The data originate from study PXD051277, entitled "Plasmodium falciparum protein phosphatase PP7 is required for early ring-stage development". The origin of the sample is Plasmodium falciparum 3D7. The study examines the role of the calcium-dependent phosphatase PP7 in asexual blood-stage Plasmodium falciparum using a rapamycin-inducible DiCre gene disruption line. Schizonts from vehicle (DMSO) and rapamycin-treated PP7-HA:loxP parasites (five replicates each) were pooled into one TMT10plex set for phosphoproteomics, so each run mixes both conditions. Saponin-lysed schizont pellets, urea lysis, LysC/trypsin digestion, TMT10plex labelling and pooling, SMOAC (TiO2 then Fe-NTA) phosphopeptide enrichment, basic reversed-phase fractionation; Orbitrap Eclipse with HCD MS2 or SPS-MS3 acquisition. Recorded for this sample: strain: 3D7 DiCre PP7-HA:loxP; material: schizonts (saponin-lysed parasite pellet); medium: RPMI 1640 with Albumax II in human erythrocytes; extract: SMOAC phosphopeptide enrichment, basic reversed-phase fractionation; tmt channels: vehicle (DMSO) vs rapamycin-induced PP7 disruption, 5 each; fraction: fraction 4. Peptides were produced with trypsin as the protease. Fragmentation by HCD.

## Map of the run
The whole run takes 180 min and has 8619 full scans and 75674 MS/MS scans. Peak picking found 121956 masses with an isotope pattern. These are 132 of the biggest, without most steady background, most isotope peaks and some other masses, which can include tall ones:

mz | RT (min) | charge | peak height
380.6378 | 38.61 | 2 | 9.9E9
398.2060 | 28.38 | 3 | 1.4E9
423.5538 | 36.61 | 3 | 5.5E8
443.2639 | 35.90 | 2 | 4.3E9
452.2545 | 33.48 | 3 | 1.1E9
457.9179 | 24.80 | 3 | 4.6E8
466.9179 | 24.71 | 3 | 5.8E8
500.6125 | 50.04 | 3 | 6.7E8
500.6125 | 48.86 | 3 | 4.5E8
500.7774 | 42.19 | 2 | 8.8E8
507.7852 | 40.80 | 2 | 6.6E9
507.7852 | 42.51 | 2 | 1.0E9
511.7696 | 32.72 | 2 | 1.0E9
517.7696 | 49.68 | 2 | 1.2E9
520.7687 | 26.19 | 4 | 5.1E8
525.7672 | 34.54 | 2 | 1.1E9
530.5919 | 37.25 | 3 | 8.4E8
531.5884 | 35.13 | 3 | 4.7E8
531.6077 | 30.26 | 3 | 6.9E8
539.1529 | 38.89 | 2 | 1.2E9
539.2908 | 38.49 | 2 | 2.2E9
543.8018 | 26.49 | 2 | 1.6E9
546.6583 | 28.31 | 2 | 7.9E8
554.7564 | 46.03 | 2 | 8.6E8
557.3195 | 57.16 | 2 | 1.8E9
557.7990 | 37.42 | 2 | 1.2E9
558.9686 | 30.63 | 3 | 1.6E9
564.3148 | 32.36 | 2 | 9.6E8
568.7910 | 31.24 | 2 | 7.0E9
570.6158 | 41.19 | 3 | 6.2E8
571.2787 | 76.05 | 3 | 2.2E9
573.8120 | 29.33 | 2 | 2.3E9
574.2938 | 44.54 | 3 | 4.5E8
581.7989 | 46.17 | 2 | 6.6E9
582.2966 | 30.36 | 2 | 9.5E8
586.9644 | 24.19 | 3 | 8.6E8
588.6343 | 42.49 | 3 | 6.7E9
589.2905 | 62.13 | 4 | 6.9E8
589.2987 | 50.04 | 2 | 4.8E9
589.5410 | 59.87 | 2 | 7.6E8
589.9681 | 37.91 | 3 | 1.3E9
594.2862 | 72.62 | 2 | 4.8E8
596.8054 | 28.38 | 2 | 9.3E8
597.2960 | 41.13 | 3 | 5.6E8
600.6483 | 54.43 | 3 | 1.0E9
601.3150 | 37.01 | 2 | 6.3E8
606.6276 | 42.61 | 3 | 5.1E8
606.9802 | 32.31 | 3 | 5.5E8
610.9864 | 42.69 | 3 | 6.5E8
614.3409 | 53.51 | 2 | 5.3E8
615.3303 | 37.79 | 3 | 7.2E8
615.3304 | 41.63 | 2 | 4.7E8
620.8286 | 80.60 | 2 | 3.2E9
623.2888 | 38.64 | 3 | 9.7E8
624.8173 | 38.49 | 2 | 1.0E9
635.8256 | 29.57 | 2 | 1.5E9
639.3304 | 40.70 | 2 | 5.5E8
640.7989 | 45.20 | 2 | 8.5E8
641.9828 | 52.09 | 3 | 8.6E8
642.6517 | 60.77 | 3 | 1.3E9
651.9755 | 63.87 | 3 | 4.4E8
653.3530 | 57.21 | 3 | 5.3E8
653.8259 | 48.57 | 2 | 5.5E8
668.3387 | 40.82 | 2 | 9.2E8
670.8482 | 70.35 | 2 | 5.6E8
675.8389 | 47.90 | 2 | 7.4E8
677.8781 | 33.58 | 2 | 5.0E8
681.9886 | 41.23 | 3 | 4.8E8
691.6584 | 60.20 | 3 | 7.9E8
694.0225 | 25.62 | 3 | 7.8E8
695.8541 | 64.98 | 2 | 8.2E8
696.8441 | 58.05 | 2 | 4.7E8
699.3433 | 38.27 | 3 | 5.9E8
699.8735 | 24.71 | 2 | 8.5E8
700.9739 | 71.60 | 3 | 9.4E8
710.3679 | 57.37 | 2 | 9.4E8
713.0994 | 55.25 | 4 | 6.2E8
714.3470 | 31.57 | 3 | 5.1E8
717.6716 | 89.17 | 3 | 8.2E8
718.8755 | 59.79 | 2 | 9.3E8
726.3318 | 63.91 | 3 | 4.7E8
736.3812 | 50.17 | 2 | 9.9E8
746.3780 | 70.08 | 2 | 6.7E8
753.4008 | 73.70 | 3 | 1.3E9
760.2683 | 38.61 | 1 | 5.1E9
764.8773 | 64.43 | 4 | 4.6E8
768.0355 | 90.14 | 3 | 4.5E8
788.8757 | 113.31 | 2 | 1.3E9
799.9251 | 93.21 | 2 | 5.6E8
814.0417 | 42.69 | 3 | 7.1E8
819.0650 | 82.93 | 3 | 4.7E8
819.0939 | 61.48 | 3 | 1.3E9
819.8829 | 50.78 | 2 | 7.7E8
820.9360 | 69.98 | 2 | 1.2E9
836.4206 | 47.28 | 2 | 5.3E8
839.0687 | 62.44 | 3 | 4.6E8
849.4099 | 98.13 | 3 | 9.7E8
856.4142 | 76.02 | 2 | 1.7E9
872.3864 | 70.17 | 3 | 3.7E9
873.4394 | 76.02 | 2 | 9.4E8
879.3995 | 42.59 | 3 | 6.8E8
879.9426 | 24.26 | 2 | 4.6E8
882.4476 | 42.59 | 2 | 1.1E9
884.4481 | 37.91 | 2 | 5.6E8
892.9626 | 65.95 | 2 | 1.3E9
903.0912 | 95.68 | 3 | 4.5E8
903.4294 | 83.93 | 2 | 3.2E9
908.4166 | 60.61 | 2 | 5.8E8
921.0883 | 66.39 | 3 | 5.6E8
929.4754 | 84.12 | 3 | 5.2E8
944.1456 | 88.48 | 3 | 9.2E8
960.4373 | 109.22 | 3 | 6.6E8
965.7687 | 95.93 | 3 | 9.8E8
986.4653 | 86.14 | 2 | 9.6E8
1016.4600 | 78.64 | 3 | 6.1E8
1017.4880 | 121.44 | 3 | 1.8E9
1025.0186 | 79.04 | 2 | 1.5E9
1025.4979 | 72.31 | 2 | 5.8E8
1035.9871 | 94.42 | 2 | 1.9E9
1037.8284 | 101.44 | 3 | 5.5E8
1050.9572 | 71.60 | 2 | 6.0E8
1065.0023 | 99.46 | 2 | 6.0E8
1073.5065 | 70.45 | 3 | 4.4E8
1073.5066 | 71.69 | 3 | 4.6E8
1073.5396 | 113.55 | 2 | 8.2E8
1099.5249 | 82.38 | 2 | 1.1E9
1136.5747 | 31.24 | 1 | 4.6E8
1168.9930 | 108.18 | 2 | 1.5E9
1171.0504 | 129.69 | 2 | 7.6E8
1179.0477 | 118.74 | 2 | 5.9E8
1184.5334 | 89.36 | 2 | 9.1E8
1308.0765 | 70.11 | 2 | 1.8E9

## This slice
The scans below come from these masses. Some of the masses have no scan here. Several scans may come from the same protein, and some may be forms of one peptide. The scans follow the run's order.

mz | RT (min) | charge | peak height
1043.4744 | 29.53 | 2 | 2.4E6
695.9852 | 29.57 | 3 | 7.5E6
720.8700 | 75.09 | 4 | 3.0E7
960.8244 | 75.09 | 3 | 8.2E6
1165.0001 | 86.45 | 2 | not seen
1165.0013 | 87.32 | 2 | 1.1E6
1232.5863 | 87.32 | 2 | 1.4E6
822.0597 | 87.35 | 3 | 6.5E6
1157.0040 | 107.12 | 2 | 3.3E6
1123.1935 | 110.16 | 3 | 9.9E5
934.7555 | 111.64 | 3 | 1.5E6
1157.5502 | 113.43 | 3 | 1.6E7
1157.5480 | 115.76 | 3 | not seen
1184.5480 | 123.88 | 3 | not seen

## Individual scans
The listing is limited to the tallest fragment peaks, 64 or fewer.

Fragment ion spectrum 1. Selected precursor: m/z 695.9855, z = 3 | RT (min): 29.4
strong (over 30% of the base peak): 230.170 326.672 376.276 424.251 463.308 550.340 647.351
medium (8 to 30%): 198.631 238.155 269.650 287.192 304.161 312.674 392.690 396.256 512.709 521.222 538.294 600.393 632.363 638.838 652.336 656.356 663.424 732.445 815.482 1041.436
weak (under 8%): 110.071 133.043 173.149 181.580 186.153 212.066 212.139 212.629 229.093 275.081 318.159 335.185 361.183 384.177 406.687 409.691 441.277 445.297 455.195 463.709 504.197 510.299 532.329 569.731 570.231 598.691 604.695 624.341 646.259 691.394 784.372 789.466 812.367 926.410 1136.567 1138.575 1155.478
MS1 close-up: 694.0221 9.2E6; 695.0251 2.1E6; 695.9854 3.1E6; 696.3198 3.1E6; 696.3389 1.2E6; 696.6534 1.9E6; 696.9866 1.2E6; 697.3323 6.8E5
Peak labels:
mz,ion
110.071,imm(H)
133.043,imm(C(cam))
212.629,b(2)²⁺
229.093,internal NN
230.170,intact tag
269.650,b(3)²⁺
275.081,internal NC(cam)
287.192,b(1)
318.159,b(4)-NH3²⁺
326.672,b(4)²⁺
376.276,y(1)
396.256,a(2)
406.687,b(5)²⁺
424.251,b(2)
445.297,y(2)-H2O
455.195,b(6)-NH3²⁺
463.308,y(2)
463.709,b(6)²⁺
510.299,a(3)
512.709,b(7)-NH3²⁺
521.222,b(7)²⁺
532.329,y(3)-H2O
538.294,b(3)
550.340,y(3)
569.731,b(8)-NH3²⁺
570.231,b(8)-NH3²⁺ iso1
624.341,a(4)
652.336,b(4)
663.424,y(4)
732.445,y(5)-H3PO4
784.372,a(5)
812.367,b(5)
926.410,b(6)
1041.436,b(7)
1155.478,b(8)
Plausible peptides:
* (tmt)-GHNNC(cam)NDNTS(ph)LSSK(tmt) [probable, 90%]
* (tmt)-GHNNC(cam)NDNT(ph)SLSSK(tmt) [unlikely, 5%]
The peaks do not settle the modification site.
From: Erythrocyte membrane protein pfemp3 (PF3D7_1133200, Q8II32)

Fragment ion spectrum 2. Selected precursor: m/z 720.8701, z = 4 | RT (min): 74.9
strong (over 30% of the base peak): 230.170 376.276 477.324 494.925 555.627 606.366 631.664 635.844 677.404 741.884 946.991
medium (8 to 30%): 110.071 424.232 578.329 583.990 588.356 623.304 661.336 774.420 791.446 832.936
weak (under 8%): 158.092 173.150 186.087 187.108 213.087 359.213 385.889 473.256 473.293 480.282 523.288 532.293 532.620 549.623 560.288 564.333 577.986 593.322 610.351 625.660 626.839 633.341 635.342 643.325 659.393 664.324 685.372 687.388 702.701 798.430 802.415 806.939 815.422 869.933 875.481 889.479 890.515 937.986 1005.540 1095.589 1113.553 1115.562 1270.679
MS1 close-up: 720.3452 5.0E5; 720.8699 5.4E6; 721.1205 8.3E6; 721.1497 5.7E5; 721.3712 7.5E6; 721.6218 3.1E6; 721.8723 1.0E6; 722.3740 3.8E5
Peak labels:
mz,ion
110.071,imm(H)
158.092,internal NA-CO
186.087,internal NA
213.087,internal DP
230.170,intact tag
359.213,b(1)
376.276,y(1)
385.889,b(6)³⁺
424.232,b(7)³⁺
473.256,b(2)
473.293,internal K(tmt)D
477.324,y(2)
494.925,b(9)³⁺
532.293,a(3)
532.620,b(10)³⁺
560.288,b(3)
578.329,b(6)²⁺
588.356,y(3)-H2O
606.366,y(3)
610.351,internal HK(tmt)D
626.839,b(7)-H2O²⁺
633.341,a(4)
635.844,b(7)²⁺
659.393,y(4)-H2O
661.336,b(4)
664.324,b(13)³⁺
677.404,y(4)
685.372,internal K(tmt)DPD
741.884,b(9)²⁺
774.420,y(5)-NH3
791.446,y(5)
798.430,b(10)²⁺
832.936,b(11)-H3PO4²⁺
889.479,b(12)-H3PO4²⁺
890.515,y(6)
946.991,b(13)-H3PO4²⁺
1005.540,y(7)
1270.679,b(7)
Plausible peptides:
* (tmt)-ENSTHK(tmt)DPDLS(ph)LDVNAETK(tmt) [confident, 99%]
From: Erythrocyte membrane protein pfemp3 (PF3D7_1133200, Q8II32)

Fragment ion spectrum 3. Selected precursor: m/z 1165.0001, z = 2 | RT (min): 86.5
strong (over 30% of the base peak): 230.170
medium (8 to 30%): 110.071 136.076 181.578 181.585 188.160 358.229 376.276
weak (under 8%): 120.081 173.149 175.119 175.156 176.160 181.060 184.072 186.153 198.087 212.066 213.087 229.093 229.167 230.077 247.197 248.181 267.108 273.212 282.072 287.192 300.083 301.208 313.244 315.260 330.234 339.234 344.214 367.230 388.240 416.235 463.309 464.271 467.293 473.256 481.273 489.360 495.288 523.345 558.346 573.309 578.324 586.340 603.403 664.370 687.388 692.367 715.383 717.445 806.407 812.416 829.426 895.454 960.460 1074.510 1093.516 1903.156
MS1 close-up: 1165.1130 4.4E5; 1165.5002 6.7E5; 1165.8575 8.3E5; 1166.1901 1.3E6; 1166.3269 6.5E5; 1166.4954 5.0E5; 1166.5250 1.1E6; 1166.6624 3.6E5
Peak labels:
mz,ion
120.081,imm(F)
230.170,intact tag
287.192,b(1)
376.276,y(1)
388.240,a(2)
416.235,b(2)
473.256,b(3)
523.345,y(2)
558.346,a(4)
586.340,b(4)
687.388,a(5)
715.383,b(5)
812.416,y(4)
829.426,b(6)
895.454,y(5)-CH4SO
960.460,b(7)
1074.510,b(8)
Plausible peptides:
* (tmt)-GEGLENMNS(ph)EM(ox)C(cam)EFK(tmt) [confident, 99%]
From: Erythrocyte membrane protein pfemp3 (PF3D7_1133200, Q8II32)

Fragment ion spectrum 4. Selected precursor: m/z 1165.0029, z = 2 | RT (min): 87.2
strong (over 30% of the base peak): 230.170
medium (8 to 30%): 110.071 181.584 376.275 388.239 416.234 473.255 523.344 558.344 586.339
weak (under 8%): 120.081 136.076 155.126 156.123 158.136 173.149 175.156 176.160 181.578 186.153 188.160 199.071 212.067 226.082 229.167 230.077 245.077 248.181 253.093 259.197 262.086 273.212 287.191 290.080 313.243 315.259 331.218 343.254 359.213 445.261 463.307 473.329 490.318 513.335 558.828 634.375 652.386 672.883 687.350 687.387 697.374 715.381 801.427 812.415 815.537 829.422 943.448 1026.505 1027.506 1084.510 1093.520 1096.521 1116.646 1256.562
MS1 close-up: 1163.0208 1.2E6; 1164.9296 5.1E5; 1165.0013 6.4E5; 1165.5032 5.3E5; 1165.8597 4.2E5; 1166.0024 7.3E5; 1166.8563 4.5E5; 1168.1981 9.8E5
The same precursor as scan 3. A modification may sit on another residue here, which would move the fragments between the two sites. The peaks in common include scan 3's b(2), b(3), b(4), b(5), b(6), y(1), y(2) and y(4).
Peak labels:
mz,ion
120.081,imm(F)
230.170,intact tag
259.197,a(1)
287.191,b(1)
376.275,y(1)
388.239,a(2)
416.234,b(2)
445.261,a(3)
473.255,b(3)
523.344,y(2)
558.344,a(4)
586.339,b(4)
634.375,y(3)-H2O
652.386,y(3)
687.387,a(5)
697.374,b(5)-H2O
715.381,b(5)
801.427,a(6)
812.415,y(4)
829.422,b(6)
1026.505,b(8)-CH4SO
Plausible peptides:
* (tmt)-GEGLENM(ox)NS(ph)EMC(cam)EFK(tmt) [probable, 85%]
* (tmt)-GEGLENMNS(ph)EM(ox)C(cam)EFK(tmt) [unlikely, 10%]
The peaks do not settle the modification site.
From: Erythrocyte membrane protein pfemp3 (PF3D7_1133200, Q8II32)

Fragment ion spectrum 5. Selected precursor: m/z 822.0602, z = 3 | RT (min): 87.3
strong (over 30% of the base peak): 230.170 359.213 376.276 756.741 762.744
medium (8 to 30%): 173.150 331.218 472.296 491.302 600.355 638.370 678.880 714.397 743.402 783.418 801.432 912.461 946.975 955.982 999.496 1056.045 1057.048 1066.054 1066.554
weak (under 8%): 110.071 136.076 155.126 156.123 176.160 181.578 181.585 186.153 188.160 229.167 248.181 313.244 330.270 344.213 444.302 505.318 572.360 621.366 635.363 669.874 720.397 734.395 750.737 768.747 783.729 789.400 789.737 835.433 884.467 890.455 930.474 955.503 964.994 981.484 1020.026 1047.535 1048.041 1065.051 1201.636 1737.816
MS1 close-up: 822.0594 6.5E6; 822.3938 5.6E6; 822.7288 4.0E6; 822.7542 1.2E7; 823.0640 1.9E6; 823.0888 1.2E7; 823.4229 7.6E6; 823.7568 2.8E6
Peak labels:
mz,ion
136.076,imm(Y)
230.170,intact tag
331.218,a(1)
359.213,b(1)
376.276,y(1)
444.302,a(2)
472.296,b(2)
491.302,y(2)
572.360,a(3)
600.355,b(3)
635.363,b(7)-H3PO4²⁺
638.370,y(3)
678.880,y(7)-H3PO4²⁺
714.397,b(4)
743.402,y(8)-H3PO4²⁺
783.418,b(5)-H3PO4
789.400,precursor-H3PO4³⁺
789.737,precursor-H3PO4³⁺ iso1
801.432,y(4)
912.461,b(6)-H3PO4
930.474,y(5)
999.496,y(6)-H3PO4
Plausible peptides:
* (tmt)-EIQNS(ph)EK(tmt)S(ph)EYFDK(tmt) [confident, 99%]
From: Erythrocyte membrane protein pfemp3 (PF3D7_1133200, Q8II32)

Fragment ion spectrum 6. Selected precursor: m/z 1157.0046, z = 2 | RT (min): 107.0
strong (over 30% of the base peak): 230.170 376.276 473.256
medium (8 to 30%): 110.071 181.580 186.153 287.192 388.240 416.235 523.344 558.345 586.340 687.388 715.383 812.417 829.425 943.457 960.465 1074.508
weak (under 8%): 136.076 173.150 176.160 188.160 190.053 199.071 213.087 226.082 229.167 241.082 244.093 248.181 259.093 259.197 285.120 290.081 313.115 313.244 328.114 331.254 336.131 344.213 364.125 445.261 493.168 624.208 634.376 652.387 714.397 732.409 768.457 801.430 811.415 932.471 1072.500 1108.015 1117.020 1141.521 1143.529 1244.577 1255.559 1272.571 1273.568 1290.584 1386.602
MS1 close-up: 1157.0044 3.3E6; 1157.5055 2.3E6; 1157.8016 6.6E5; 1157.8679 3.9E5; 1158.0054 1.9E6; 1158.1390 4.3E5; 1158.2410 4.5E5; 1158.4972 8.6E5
Relative to scan 3, this peptide measures about 15.99 Da lighter. Shared peaks include that scan's b(4), b(5), b(6), b(7), b(8), y(1), y(2) and y(4).
Peak labels:
mz,ion
226.082,internal EN-H2O
230.170,intact tag
244.093,internal EN
259.197,a(1)
287.192,b(1)
290.081,internal C(cam)E
376.276,y(1)
388.240,a(2)
416.235,b(2)
445.261,a(3)
473.256,b(3)
523.344,y(2)
558.345,a(4)
586.340,b(4)
634.376,y(3)-H2O
652.387,y(3)
687.388,a(5)
715.383,b(5)
801.430,a(6)
811.415,b(6)-H2O
812.417,y(4)
829.425,b(6)
932.471,a(7)
943.457,y(5)
960.465,b(7)
1072.500,y(6)
1074.508,b(8)
1108.015,precursor-H3PO4²⁺
1141.521,y(7)-H3PO4
1143.529,b(9)-H3PO4
1255.559,y(8)-H3PO4
1272.571,b(10)-H3PO4
1273.568,b(10)-H3PO4 iso1
1386.602,y(9)-H3PO4
Plausible peptides:
* (tmt)-GEGLENMNS(ph)EMC(cam)EFK(tmt) [confident, 99%]
From: Erythrocyte membrane protein pfemp3 (PF3D7_1133200, Q8II32)

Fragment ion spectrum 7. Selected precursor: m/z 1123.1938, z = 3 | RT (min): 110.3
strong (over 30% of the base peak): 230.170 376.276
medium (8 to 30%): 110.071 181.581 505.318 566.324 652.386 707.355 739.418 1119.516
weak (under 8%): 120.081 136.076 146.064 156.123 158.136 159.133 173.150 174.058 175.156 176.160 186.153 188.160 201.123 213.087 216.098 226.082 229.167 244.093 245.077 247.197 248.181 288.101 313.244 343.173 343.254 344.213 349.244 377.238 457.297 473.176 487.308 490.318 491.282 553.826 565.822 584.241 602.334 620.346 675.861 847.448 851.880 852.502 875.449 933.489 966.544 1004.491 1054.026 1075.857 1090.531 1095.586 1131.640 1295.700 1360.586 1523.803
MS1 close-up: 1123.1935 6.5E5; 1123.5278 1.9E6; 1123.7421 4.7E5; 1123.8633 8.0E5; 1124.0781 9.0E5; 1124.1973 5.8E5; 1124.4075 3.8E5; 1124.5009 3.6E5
Peak labels:
mz,ion
120.081,imm(F)
146.064,a(1)
174.058,b(1)
230.170,intact tag
288.101,b(2)
343.173,internal DRA
376.276,y(1)
487.308,y(2)-H2O
505.318,y(2)
602.334,internal K(tmt)ED
652.386,y(3)
739.418,y(4)
847.448,a(5)
852.502,y(5)
875.449,b(5)
933.489,y(14)²⁺
966.544,y(6)
1004.491,b(6)
1090.531,precursor-H3PO4³⁺
1095.586,y(7)
1119.516,b(7)
1295.700,y(9)
1523.803,y(11)
Plausible peptides:
* (ac)-MNETK(tmt)EDTS(ph)DRADEVSLENLSFEK(tmt) [possible, 60%]
* (ac)-MNETK(tmt)EDT(ph)SDRADEVSLENLSFEK(tmt) [unlikely, 35%]
The peaks do not settle the modification site.
From: RNA-binding protein, putative (PF3D7_0416000, Q8I1S7)

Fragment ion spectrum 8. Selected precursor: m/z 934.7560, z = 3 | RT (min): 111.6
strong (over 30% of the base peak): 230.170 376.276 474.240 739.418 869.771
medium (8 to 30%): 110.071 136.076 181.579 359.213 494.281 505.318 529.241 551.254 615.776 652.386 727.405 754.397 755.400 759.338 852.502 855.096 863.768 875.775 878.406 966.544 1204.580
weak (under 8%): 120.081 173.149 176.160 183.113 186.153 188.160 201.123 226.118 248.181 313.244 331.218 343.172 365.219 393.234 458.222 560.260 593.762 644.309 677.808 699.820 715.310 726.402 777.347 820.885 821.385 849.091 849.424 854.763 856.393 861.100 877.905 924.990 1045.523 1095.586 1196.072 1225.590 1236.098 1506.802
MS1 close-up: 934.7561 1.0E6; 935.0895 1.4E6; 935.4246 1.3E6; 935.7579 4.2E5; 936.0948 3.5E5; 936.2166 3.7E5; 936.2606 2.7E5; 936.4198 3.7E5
Peak labels:
mz,ion
120.081,imm(F)
230.170,intact tag
331.218,a(1)
343.172,internal DRA
359.213,b(1)
376.276,y(1)
458.222,b(6)-H3PO4²⁺
474.240,b(2)
505.318,y(2)
551.254,b(8)-H3PO4²⁺
615.776,b(9)-H3PO4²⁺
644.309,b(4)-H3PO4
652.386,y(3)
739.418,y(4)
759.338,b(5)-H3PO4
852.502,y(5)
966.544,y(6)
1095.586,y(7)
Plausible peptides:
* (tmt)-EDTS(ph)DRADEVS(ph)LENLSFEK(tmt) [likely, 65%]
* (tmt)-EDT(ph)SDRADEVS(ph)LENLSFEK(tmt) [unlikely, 35%]
The peaks do not settle the modification site.
From: RNA-binding protein, putative (PF3D7_0416000, Q8I1S7)

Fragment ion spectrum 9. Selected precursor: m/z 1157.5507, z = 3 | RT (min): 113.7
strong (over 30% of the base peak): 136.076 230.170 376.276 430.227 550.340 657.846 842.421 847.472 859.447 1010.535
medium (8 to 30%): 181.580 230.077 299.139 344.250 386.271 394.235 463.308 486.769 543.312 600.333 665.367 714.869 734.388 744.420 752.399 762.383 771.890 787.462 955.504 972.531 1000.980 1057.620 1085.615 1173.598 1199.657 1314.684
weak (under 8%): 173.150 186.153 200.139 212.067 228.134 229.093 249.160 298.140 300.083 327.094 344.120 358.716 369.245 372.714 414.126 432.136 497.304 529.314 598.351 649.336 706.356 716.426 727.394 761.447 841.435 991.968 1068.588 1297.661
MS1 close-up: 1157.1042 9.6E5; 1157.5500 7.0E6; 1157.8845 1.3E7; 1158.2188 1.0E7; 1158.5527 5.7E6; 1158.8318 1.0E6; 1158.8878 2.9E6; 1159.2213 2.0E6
Peak labels:
mz,ion
136.076,imm(Y)
200.139,internal LN-CO
228.134,internal LN
229.093,internal NN
230.077,internal ND
230.170,intact tag
344.120,internal NDN
372.714,b(4)²⁺
376.276,y(1)
386.271,b(1)
430.227,b(5)²⁺
432.136,internal NDDS
463.308,y(2)
486.769,b(6)²⁺
497.304,b(2)-NH3
543.312,b(7)²⁺
550.340,y(3)
598.351,b(3)-NH3
600.333,b(8)²⁺
649.336,b(9)-NH3²⁺
657.846,b(9)²⁺
665.367,y(4)
706.356,b(10)-NH3²⁺
714.869,b(10)²⁺
716.426,a(4)
727.394,b(4)-NH3
734.388,y(5)-H3PO4
744.420,b(4)
771.890,b(11)²⁺
841.435,b(5)-H2O
842.421,b(5)-NH3
847.472,y(6)-H3PO4
859.447,b(5)
955.504,b(6)-NH3
972.531,b(6)
991.968,b(15)-NH3²⁺
1010.535,y(7)-H3PO4
1057.620,a(7)
1068.588,b(7)-NH3
1085.615,b(7)
1173.598,y(8)-H3PO4
1199.657,b(8)
1297.661,b(9)-NH3
1314.684,b(9)
Plausible peptides:
* (tmt)-RQTEDILNDNNINDDSLYYLS(ph)DSSK(tmt) [confident, 99%]
From: Erythrocyte membrane protein pfemp3 (PF3D7_1133200, Q8II32)

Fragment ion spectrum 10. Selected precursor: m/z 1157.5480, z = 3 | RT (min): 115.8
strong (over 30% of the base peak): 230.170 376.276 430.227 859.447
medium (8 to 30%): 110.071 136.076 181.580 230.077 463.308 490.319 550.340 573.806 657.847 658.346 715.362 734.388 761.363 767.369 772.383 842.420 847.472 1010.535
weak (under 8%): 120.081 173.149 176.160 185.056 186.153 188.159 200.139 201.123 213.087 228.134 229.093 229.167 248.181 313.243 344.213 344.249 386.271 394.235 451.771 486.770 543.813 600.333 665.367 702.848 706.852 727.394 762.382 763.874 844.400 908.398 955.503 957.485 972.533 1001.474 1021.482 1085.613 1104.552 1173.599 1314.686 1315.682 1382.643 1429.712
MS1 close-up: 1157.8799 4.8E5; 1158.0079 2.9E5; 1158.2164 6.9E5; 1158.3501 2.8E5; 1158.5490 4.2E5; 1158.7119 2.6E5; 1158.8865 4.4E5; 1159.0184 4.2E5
The same precursor as scan 9, but 2 min later. Shared peaks include that scan's b(7), b(8)²⁺, b(9), b(9)²⁺, y(1), y(2), y(3) and y(4).
Peak labels:
mz,ion
136.076,imm(Y)
200.139,internal LN-CO
201.123,internal SL
228.134,internal LN
229.093,internal NN
230.077,internal ND
230.170,intact tag
376.276,y(1)
386.271,b(1)
430.227,b(5)²⁺
463.308,y(2)
486.770,b(6)²⁺
550.340,y(3)
600.333,b(8)²⁺
657.847,b(9)²⁺
658.346,b(9)²⁺ iso1
665.367,y(4)
727.394,b(4)-NH3
734.388,y(5)-H3PO4
842.420,b(5)-NH3
847.472,y(6)-H3PO4
859.447,b(5)
908.398,y(13)²⁺
955.503,b(6)-NH3
972.533,b(6)
1010.535,y(7)-H3PO4
1085.613,b(7)
1173.599,y(8)-H3PO4
1314.686,b(9)
1315.682,b(9) iso1
Plausible peptides:
* (tmt)-RQTEDILNDNNINDDSLYYLS(ph)DSSK(tmt) [confident, 99%]
From: Erythrocyte membrane protein pfemp3 (PF3D7_1133200, Q8II32)

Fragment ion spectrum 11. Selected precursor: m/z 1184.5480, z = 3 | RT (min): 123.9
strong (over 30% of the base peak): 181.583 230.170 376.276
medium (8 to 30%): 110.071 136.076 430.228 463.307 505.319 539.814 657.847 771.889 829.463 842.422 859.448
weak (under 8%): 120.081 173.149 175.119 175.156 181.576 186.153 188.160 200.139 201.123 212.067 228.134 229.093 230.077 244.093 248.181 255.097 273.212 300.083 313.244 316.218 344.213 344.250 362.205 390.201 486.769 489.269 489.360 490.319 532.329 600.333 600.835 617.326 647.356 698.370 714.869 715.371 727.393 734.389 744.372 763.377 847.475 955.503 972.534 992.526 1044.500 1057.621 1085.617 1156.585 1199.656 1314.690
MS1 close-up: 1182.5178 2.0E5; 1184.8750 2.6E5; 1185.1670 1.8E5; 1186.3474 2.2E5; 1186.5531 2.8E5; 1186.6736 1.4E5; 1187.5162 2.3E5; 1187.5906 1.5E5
Peak labels:
mz,ion
136.076,imm(Y)
230.170,intact tag
376.276,y(1)
430.228,b(5)²⁺
463.307,y(2)
486.769,b(6)²⁺
532.329,y(3)-H3PO4
600.333,b(8)²⁺
600.835,b(8)²⁺ iso1
647.356,y(4)-H3PO4
657.847,b(9)²⁺
714.869,b(10)²⁺
715.371,b(10)²⁺ iso1
727.393,b(4)-NH3
734.389,y(5)-H3PO4
763.377,b(11)-NH3²⁺
771.889,b(11)²⁺
842.422,b(5)-NH3
847.475,y(6)-H3PO4
859.448,b(5)
955.503,b(6)-NH3
972.534,b(6)
1057.621,a(7)
1085.617,b(7)
1199.656,b(8)
1314.690,b(9)
Plausible peptides:
* (tmt)-RQTEDILNDNNINDDS(ph)LYYLSDS(ph)SK(tmt) with an M+1 precursor [unlikely, 25%]
* (tmt)-RQTEDILNDNNINDDSLY(ph)YLSDS(ph)SK(tmt) with an M+1 precursor [unlikely, 20%]
* (tmt)-RQTEDILNDNNINDDSLYY(ph)LSDS(ph)SK(tmt) with an M+1 precursor [unlikely, 15%]
* (tmt)-RQTEDILNDNNINDDS(ph)LYYLS(ph)DSSK(tmt) with an M+1 precursor [unlikely, 10%]
* none of these [unlikely, 30%]
The peaks do not settle the modification site.
From: Erythrocyte membrane protein pfemp3 (PF3D7_1133200, Q8II32), if the peptide is right

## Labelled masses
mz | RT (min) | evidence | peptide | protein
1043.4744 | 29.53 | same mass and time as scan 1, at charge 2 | (tmt)-GHNNC(cam)NDNTS(ph)LSSK(tmt) (site uncertain) | Erythrocyte membrane protein pfemp3 (Q8II32)
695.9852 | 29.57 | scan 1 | (tmt)-GHNNC(cam)NDNTS(ph)LSSK(tmt) (site uncertain) | Erythrocyte membrane protein pfemp3 (Q8II32)
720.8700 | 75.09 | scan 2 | (tmt)-ENSTHK(tmt)DPDLS(ph)LDVNAETK(tmt) | Erythrocyte membrane protein pfemp3 (Q8II32)
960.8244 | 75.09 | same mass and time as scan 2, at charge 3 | (tmt)-ENSTHK(tmt)DPDLS(ph)LDVNAETK(tmt) | Erythrocyte membrane protein pfemp3 (Q8II32)
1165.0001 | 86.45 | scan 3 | (tmt)-GEGLENMNS(ph)EM(ox)C(cam)EFK(tmt) | Erythrocyte membrane protein pfemp3 (Q8II32)
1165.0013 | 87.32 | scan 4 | (tmt)-GEGLENM(ox)NS(ph)EMC(cam)EFK(tmt) (site uncertain) | Erythrocyte membrane protein pfemp3 (Q8II32)
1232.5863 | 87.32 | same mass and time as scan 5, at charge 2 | (tmt)-EIQNS(ph)EK(tmt)S(ph)EYFDK(tmt) | Erythrocyte membrane protein pfemp3 (Q8II32)
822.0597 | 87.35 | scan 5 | (tmt)-EIQNS(ph)EK(tmt)S(ph)EYFDK(tmt) | Erythrocyte membrane protein pfemp3 (Q8II32)
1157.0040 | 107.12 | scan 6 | (tmt)-GEGLENMNS(ph)EMC(cam)EFK(tmt) | Erythrocyte membrane protein pfemp3 (Q8II32)
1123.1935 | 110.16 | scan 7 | (ac)-MNETK(tmt)EDTS(ph)DRADEVSLENLSFEK(tmt) (site uncertain) | RNA-binding protein, putative (Q8I1S7)
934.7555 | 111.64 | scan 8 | (tmt)-EDTS(ph)DRADEVS(ph)LENLSFEK(tmt) (site uncertain) | RNA-binding protein, putative (Q8I1S7)
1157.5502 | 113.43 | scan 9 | (tmt)-RQTEDILNDNNINDDSLYYLS(ph)DSSK(tmt) | Erythrocyte membrane protein pfemp3 (Q8II32)
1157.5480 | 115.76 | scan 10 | (tmt)-RQTEDILNDNNINDDSLYYLS(ph)DSSK(tmt) | Erythrocyte membrane protein pfemp3 (Q8II32)
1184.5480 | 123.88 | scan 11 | (tmt)-RQTEDILNDNNINDDS(ph)LYYLSDS(ph)SK(tmt) with an M+1 precursor (only a guess) | Erythrocyte membrane protein pfemp3 (Q8II32), if the peptide is right

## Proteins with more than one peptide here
- Scans 1, 2, 3, 4, 5, 6, 9 and 10: 5 peptides of Erythrocyte membrane protein pfemp3 (PF3D7_1133200, Q8II32). These scans cover residues 1274-1292, 1321-1345, 1517-1529, 1756-1770 and 1868-1881 of its 2072 residues. Scan 11 may belong here too.
- Scans 7 and 8: 2 peptides of RNA-binding protein, putative (PF3D7_0416000, Q8I1S7). These scans cover residues 1-24 of its 579 residues.